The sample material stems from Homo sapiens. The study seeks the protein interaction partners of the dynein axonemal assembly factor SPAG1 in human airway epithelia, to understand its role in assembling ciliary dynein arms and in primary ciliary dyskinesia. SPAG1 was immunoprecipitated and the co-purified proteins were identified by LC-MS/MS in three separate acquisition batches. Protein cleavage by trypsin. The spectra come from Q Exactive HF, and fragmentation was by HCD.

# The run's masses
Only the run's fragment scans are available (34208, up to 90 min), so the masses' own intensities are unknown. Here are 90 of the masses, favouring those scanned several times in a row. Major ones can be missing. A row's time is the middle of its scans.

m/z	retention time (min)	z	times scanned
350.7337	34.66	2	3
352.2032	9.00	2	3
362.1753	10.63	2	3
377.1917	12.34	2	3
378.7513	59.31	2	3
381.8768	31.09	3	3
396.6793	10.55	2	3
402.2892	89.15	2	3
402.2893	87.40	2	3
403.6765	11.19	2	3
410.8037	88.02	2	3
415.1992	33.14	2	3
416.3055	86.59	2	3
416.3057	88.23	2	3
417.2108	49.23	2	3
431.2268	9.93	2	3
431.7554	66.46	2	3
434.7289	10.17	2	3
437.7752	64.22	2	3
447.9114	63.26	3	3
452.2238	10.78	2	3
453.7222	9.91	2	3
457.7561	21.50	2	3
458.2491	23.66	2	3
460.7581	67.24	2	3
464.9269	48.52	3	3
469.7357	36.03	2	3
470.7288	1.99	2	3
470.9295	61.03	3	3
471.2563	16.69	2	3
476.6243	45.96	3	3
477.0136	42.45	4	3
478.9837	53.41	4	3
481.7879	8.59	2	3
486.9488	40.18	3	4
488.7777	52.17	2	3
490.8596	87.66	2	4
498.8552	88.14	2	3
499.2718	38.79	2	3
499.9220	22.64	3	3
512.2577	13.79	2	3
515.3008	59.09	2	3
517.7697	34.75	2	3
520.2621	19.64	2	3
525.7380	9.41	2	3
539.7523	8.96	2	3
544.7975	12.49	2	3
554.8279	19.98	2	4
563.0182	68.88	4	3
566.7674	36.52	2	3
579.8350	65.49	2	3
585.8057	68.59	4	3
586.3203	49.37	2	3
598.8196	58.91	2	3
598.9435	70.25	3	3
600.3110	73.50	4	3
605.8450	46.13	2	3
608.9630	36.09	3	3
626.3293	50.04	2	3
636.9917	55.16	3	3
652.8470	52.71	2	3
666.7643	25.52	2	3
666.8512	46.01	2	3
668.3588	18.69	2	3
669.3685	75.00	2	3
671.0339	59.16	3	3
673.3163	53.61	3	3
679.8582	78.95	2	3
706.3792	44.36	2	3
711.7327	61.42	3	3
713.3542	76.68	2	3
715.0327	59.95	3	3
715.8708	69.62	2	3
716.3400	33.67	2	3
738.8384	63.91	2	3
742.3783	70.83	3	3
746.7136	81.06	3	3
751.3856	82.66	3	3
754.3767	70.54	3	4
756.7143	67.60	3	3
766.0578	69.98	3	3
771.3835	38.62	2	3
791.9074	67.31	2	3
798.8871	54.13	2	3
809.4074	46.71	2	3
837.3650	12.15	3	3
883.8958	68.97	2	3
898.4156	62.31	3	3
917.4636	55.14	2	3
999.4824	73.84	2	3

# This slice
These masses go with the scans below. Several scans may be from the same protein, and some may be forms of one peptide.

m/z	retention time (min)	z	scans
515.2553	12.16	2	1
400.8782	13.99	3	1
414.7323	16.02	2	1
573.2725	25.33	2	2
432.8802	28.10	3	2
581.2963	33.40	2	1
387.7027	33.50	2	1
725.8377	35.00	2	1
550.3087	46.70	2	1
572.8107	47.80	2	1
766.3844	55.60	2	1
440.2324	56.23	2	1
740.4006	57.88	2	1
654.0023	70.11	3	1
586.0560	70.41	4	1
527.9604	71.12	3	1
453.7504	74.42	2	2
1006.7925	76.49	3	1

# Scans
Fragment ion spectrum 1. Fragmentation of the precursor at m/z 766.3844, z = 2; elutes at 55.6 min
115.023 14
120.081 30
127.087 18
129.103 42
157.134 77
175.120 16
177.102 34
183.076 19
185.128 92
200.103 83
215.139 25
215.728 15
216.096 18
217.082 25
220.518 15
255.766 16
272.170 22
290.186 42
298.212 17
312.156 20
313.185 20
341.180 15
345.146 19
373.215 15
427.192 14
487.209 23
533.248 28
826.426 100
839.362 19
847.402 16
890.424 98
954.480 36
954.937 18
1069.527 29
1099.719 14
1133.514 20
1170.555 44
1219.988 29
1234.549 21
Peptide: AILTDQPM[Oxidation]IC[Carbamidomethyl]TPR (99%)
Peak identities:
157.13	a(2)
175.12	y(1)
185.13	b(2)
272.17	y(2)
298.21	b(3)
373.22	y(3)
533.25	y(4)
826.43	y(7)-CH4SO
890.42	y(7)
954.48	y(8)-CH4SO
1133.51	y(9)
1170.56	y(10)-CH4SO
1234.55	y(10)

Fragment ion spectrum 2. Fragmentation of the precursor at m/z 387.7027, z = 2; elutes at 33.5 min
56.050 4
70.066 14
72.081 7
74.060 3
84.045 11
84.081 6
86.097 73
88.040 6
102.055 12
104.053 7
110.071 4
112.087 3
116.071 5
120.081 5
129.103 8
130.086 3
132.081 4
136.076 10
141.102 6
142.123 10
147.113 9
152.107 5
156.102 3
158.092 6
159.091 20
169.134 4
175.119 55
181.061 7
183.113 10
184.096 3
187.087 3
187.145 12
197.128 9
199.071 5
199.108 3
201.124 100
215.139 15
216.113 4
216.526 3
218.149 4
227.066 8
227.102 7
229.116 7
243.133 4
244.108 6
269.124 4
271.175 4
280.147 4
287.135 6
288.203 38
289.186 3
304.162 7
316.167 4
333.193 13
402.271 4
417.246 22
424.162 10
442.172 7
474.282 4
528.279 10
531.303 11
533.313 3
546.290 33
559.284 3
Peptide: none found

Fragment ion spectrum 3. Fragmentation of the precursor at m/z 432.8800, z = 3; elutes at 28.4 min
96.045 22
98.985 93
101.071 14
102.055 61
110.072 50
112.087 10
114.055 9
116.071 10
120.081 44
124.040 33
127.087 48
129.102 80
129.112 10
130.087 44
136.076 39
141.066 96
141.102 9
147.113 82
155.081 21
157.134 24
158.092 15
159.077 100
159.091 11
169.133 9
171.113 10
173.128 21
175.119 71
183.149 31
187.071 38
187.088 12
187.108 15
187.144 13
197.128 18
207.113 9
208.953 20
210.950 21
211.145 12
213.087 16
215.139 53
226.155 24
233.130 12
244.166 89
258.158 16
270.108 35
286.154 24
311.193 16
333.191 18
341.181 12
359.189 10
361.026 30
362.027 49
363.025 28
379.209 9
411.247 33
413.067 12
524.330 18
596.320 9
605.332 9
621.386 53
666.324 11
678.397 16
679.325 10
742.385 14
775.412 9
Peptide: GEGPDVHM[Oxidation]TLPK (90%)
Peak identities:
102.06	imm. E
110.07	imm. H
129.10	y(1)-H2O
130.09	y(1)-NH3
147.11	y(1)
159.08	a(2)
187.07	b(2)
226.16	y(2)-H2O
244.17	y(2)
270.11	internal-GPD
605.33	y(5)
678.40	y(6)-CH4SO
742.39	y(6)

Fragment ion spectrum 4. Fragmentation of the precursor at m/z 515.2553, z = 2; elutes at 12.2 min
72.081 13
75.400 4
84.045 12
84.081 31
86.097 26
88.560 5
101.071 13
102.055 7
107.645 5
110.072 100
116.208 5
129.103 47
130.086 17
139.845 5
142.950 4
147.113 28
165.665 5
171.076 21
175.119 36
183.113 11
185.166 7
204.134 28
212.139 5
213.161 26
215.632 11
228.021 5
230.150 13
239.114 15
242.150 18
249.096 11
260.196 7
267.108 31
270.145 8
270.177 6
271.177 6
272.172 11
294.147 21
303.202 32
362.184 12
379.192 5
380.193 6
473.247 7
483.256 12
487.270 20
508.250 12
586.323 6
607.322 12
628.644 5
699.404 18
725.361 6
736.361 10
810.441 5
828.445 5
Peptide: HELQVEM[Oxidation]K (99%)
Peak identities:
72.08	imm. V
84.05	imm. E-H2O
84.08	imm. K-NH3
86.10	imm. L/I
101.07	imm. Q
102.06	imm. E
110.07	imm. H
129.10	y(1)-H2O
130.09	y(1)-NH3
147.11	y(1)
230.15	y(2)-CH4SO
239.11	a(2)
249.10	b(2)-H2O
267.11	b(2)
294.15	y(2)
362.18	b(3)-H2O
380.19	b(3)
483.26	prec-CH4SO++
508.25	b(4)
607.32	b(5)
699.40	y(6)-CH4SO
736.36	b(6)
828.45	y(7)-CH4SO

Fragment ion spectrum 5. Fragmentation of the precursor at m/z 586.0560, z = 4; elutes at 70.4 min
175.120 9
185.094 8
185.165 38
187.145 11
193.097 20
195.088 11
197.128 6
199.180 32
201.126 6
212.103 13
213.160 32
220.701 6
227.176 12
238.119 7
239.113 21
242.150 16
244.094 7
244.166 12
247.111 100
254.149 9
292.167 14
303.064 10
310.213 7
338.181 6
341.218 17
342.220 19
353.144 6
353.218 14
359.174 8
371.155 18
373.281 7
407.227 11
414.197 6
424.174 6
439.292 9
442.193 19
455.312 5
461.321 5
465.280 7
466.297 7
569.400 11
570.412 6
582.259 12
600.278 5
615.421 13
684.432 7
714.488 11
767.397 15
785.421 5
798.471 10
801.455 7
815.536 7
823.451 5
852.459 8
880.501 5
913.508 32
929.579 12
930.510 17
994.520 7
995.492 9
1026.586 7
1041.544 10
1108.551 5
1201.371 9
Peptide: unidentified

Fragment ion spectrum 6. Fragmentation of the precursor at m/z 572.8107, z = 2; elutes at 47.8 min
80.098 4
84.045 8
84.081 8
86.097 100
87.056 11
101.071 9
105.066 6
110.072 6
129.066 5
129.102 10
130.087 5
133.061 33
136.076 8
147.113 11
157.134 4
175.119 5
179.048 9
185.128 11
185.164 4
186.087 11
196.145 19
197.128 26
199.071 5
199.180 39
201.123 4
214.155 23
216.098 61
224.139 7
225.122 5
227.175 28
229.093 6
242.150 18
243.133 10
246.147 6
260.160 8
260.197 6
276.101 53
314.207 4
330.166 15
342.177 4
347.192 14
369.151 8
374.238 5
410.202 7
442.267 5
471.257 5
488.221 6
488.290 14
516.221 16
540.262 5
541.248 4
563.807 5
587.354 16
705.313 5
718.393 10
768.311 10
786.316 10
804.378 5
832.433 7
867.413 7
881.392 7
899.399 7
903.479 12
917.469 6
Peptide: QLANMVNNLK (99%)
Peak identities:
84.05	imm. Q-NH3
84.08	imm. K-NH3
86.10	imm. L/I
87.06	imm. N
101.07	a(1)
129.10	y(1)-H2O
130.09	y(1)-NH3
147.11	y(1)
214.16	a(2)
224.14	b(2)-H2O
225.12	b(2)-NH3
242.15	b(2)
260.20	y(2)
342.18	internal-NNL
374.24	y(3)
410.20	b(4)-NH3
471.26	y(4)-NH3
540.26	b(5)-H2O
541.25	b(5)-NH3
563.81	prec-H2O++
587.35	y(5)
718.39	y(6)
832.43	y(7)
867.41	b(8)-H2O
903.48	y(8)

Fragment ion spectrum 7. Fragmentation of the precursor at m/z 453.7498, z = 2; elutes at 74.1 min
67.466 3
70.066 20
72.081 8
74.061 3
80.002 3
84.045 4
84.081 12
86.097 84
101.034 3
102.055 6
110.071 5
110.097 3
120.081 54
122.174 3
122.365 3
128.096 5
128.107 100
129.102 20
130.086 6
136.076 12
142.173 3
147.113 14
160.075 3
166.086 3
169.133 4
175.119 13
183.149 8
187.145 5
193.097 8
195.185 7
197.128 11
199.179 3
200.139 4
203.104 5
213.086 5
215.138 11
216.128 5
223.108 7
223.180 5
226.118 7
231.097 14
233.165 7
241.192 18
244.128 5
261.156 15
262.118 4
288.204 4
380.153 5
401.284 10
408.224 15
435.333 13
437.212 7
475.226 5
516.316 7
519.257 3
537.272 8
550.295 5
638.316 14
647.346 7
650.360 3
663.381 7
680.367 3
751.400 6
Peptide: no reliable match

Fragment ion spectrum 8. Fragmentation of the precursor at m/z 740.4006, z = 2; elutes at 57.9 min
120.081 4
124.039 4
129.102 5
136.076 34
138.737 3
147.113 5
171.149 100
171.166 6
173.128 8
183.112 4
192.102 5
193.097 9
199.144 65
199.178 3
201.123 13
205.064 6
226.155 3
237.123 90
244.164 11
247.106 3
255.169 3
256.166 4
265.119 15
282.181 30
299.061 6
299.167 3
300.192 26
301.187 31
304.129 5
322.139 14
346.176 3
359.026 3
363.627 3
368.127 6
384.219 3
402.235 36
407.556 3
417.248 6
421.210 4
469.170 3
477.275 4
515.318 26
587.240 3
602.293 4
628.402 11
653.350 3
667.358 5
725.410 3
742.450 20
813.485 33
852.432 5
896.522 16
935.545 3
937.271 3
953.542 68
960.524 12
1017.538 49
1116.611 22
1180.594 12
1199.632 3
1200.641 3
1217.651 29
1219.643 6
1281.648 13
Peptide: VVTYGM[Oxidation]ANLLTGPK (99%)
Peak identities:
129.10	y(1)-H2O
136.08	imm. Y
147.11	y(1)
171.15	a(2)
173.13	internal-VT-CO
183.11	internal-VT-H2O
199.14	b(2)
201.12	internal-VT
205.06	internal-GM[Oxidation]
226.16	y(2)-H2O
237.12	internal-TY-CO
244.16	y(2)
247.11	internal-TY-H2O
265.12	internal-TY
282.18	b(3)-H2O
300.19	b(3)
301.19	y(3)
304.13	internal-TYG-H2O
322.14	internal-TYG
368.13	internal-YGM[Oxidation]
402.24	y(4)
421.21	internal-VTYG
515.32	y(5)
628.40	y(6)
742.45	y(7)
813.49	y(8)
896.52	y(9)-CH4SO
953.54	y(10)-CH4SO
960.52	y(9)
1017.54	y(10)
1116.61	y(11)-CH4SO
1180.59	y(11)
1217.65	y(12)-CH4SO
1281.65	y(12)

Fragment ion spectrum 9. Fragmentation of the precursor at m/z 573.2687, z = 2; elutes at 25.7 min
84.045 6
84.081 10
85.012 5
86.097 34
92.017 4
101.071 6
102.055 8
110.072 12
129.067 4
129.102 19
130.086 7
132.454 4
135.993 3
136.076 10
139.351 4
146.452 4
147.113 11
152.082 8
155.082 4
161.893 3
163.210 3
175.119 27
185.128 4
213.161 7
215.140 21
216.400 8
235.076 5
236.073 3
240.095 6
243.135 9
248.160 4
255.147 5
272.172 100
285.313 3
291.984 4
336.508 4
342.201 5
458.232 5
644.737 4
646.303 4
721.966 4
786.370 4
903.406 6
Peptide: LEEQC[Carbamidomethyl]VDPR (95%)
Peak identities:
84.05	imm. E-H2O
86.10	imm. L/I
101.07	imm. Q
102.06	imm. E
175.12	y(1)
215.14	a(2)
243.14	b(2)
255.15	y(2)-NH3
272.17	y(2)
646.30	y(5)
903.41	y(7)

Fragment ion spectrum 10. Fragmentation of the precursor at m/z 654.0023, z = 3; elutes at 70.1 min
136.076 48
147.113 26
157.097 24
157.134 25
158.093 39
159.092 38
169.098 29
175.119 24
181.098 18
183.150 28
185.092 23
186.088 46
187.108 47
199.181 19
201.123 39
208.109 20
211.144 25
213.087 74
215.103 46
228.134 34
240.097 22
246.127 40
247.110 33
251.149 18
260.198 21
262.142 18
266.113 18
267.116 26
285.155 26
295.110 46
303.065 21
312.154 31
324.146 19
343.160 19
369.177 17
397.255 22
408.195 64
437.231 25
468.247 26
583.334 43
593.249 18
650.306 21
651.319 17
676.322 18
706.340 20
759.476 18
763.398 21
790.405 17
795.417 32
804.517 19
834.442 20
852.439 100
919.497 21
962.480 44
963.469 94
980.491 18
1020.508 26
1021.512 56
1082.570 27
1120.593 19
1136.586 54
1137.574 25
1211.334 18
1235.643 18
Peptide: VDINAPDVGVQGPDWHLK (99%)
Peak identities:
147.11	y(1)
159.09	imm. W
187.11	a(2)
215.10	b(2)
260.20	y(2)
285.16	internal-GVQ
312.15	internal-PDV
343.16	internal-DIN
369.18	internal-PDVG
397.26	y(3)
437.23	internal-WHL
468.25	internal-PDVGV
583.33	y(4)
795.42	y(6)
852.44	y(7)
962.48	b(10)-H2O
963.47	b(10)-NH3
980.49	b(10)
1136.59	y(10)
1235.64	y(11)

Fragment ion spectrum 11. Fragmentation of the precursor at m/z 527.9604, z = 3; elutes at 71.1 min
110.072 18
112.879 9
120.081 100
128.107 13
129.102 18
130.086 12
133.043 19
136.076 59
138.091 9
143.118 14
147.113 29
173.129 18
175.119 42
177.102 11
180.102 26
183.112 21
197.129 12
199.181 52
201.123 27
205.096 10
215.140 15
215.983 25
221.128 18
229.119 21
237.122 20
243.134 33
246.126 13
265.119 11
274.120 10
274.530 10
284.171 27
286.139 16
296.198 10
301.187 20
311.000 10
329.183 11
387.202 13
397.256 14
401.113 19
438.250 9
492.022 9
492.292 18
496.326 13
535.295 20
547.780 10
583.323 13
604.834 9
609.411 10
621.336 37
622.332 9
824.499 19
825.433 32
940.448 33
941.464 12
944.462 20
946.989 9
Peptide: LIEEC[Carbamidomethyl]ISQIVLHK (98%)
Peak identities:
110.07	imm. H
129.10	y(1)-H2O
130.09	y(1)-NH3
133.04	imm. C(cam)
147.11	y(1)
199.18	a(2)
284.17	y(2)
397.26	y(3)
496.33	y(4)
604.83	y(10)-H2O++
609.41	y(5)
824.50	y(7)

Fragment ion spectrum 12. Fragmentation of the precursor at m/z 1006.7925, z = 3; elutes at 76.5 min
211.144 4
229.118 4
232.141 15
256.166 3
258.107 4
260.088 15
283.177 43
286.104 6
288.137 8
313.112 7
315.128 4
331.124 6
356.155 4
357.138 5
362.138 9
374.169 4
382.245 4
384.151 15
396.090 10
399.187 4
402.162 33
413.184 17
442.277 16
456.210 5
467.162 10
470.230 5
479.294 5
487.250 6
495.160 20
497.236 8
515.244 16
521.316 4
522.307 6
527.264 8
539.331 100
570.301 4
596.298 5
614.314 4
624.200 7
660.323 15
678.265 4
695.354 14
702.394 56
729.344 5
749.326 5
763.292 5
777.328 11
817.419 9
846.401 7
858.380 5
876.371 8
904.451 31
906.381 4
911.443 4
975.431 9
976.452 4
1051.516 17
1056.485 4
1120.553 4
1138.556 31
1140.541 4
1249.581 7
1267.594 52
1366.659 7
Peptide: no confident match

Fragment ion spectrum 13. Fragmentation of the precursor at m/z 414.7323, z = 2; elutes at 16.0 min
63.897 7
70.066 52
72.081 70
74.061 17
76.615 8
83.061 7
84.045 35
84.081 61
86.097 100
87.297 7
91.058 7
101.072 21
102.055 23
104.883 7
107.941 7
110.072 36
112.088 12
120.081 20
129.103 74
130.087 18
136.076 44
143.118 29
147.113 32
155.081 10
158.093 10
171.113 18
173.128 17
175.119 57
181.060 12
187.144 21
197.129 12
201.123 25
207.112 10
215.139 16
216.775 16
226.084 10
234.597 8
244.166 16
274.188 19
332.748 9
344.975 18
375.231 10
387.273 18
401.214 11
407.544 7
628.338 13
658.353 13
Peptide: unassigned

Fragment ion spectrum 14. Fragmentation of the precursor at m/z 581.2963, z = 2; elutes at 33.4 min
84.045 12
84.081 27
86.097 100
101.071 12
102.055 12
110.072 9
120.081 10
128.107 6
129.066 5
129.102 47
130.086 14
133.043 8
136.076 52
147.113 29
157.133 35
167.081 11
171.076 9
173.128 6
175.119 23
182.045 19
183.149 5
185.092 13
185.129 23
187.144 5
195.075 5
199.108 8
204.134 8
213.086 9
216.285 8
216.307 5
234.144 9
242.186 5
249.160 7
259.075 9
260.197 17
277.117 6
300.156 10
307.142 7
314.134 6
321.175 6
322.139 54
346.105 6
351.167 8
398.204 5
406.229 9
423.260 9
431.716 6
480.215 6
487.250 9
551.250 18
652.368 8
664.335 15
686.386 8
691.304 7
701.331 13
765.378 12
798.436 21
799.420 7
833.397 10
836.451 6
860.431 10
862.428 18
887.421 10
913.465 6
Peptide: IADPTLAEM[Oxidation]GK (99%)
Peak identities:
84.05	imm. E-H2O
84.08	imm. K-NH3
86.10	imm. L/I
102.06	imm. E
129.10	y(1)-H2O
130.09	y(1)-NH3
147.11	y(1)
157.13	a(2)
185.13	b(2)
204.13	y(2)
300.16	b(3)
314.13	internal-DPT
351.17	y(3)
431.72	y(8)++
480.22	y(4)
487.25	y(5)-CH4SO
551.25	y(5)
664.34	y(6)
765.38	y(7)
798.44	y(8)-CH4SO
862.43	y(8)
913.47	y(9)-CH4SO

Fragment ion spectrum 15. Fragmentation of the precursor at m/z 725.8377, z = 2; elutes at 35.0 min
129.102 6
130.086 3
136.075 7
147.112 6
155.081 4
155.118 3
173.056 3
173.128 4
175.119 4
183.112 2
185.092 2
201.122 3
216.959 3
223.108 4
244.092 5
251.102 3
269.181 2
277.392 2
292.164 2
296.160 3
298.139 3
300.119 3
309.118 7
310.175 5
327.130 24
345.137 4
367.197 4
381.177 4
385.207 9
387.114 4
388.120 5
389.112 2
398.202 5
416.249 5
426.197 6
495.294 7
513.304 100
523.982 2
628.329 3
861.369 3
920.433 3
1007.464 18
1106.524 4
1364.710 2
Peptide: GDATVSYEDPPTAK (99%)
Peak identities:
129.10	y(1)-H2O
130.09	y(1)-NH3
136.08	imm. Y
147.11	y(1)
173.06	b(2)
201.12	y(2)-NH3
223.11	internal-SY-CO
244.09	b(3)
251.10	internal-SY
296.16	internal-PPT
327.13	b(4)-H2O
345.14	b(4)
367.20	internal-PPTA
416.25	y(4)
426.20	b(5)-H2O
495.29	y(5)-H2O
513.30	y(5)
628.33	y(6)
920.43	y(8)
1007.46	y(9)
1106.52	y(10)

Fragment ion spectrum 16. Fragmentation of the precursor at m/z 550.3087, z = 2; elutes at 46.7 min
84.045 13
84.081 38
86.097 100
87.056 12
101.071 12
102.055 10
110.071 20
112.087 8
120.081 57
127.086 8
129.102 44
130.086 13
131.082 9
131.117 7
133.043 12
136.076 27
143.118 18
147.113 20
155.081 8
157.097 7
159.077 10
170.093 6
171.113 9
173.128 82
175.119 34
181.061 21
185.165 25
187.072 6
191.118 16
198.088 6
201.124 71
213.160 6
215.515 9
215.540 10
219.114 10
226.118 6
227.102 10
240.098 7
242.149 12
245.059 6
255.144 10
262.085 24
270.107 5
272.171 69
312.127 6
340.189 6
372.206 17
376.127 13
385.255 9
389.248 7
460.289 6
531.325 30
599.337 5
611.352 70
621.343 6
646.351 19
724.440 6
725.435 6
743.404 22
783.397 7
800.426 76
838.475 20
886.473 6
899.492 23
Peptide: SLVGPDAATIR (99%)
Peak identities:
86.10	imm. L/I
112.09	imm. R-NH3
173.13	a(2)
175.12	y(1)
201.12	b(2)
270.11	internal-GPD
372.21	y(7)++
389.25	y(3)
460.29	y(4)
531.33	y(5)
646.35	y(6)
743.40	y(7)
783.40	y(8)-NH3
800.43	y(8)
899.49	y(9)
Further peaks fit a co-eluting peptide: NM[Oxidation]NLPEIPR [z=2] - b(2) 262.09, y(2) 272.17, b(3) 376.13, y(3) 385.26, y(5) 611.35, y(7) 838.48

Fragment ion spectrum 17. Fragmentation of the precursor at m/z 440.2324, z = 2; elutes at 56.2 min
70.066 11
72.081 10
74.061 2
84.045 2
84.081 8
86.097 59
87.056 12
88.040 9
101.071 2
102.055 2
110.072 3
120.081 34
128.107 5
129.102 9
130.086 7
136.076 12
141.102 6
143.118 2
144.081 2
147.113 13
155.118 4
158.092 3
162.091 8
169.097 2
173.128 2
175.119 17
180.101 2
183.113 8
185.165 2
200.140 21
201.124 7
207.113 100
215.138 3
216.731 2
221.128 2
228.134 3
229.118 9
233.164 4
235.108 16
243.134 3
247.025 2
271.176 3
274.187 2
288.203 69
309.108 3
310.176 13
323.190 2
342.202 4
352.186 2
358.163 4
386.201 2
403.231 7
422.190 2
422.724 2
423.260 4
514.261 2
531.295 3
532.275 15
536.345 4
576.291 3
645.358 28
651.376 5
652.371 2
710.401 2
Peptide: SFLEDIR (99%)
Peak identities:
84.05	imm. E-H2O
86.10	imm. L/I
88.04	imm. D
102.06	imm. E
120.08	imm. F
158.09	y(1)-NH3
175.12	y(1)
201.12	internal-DI-CO
207.11	a(2)
215.14	internal-LE-CO
229.12	internal-DI
235.11	b(2)
243.13	internal-LE
271.18	y(2)-NH3
288.20	y(2)
358.16	internal-LED
386.20	y(3)-NH3
403.23	y(3)
514.26	y(4)-H2O
532.28	y(4)
645.36	y(5)

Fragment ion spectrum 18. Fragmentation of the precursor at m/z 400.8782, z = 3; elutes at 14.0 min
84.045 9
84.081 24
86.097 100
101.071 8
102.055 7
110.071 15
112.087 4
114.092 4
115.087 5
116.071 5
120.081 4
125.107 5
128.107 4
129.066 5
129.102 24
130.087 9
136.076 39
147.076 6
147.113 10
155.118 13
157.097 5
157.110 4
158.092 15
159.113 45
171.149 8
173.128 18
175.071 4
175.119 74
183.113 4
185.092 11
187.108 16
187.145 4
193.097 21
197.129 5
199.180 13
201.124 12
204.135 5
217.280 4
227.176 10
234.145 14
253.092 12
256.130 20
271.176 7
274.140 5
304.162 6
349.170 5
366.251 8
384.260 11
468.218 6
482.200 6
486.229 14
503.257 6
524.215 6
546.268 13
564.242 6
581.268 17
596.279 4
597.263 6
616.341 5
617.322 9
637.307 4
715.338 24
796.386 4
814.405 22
Peptide: LSSVVTQHDSK (99%)
Peak identities:
84.05	imm. Q-NH3
84.08	imm. K-NH3
86.10	imm. L/I
101.07	imm. Q
110.07	imm. H
129.10	y(1)-H2O
130.09	y(1)-NH3
147.11	y(1)
173.13	a(2)
183.11	b(2)-H2O
201.12	b(2)
234.15	y(2)
256.13	internal-SSV-H2O
274.14	internal-SSV
349.17	y(3)
468.22	y(4)-H2O
482.20	internal-TQHD
486.23	y(4)
596.28	y(5)-H2O
597.26	y(5)-NH3
715.34	y(6)
796.39	y(7)-H2O
814.41	y(7)

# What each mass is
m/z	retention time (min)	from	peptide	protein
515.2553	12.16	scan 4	HELQVEM[Oxidation]K	DIAPH1
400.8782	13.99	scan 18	LSSVVTQHDSK	YARS1
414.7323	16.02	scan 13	unknown	-
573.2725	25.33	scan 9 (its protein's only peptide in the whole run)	LEEQC[Carbamidomethyl]VDPR	CBLC (rests on one peptide)
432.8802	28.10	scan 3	GEGPDVHM[Oxidation]TLPK	AHNAK
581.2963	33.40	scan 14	IADPTLAEM[Oxidation]GK	PDXDC1 (or a close relative)
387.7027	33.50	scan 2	unknown	-
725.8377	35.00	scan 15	GDATVSYEDPPTAK	EWSR1
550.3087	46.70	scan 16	SLVGPDAATIR	EVPL
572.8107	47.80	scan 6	QLANMVNNLK	TRIM21
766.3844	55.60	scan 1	AILTDQPM[Oxidation]IC[Carbamidomethyl]TPR	RDH10
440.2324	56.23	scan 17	SFLEDIR	PGD
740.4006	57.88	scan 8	VVTYGM[Oxidation]ANLLTGPK	VAT1
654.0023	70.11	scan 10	VDINAPDVGVQGPDWHLK	AHNAK
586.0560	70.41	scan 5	unknown	-
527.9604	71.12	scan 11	LIEEC[Carbamidomethyl]ISQIVLHK	DIAPH1
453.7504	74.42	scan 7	unknown	-
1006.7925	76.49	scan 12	unknown	-

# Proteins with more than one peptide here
- Scans 3 and 10: 2 peptides of Neuroblast differentiation-associated protein AHNAK (AHNAK, Q09666). These scans cover residues 643-654 and 2620-2637 of its 5890 residues.
- Scans 4 and 11: 2 peptides of Protein diaphanous homolog 1 (DIAPH1, O60610). These scans cover residues 433-445 and 496-503 of its 1272 residues.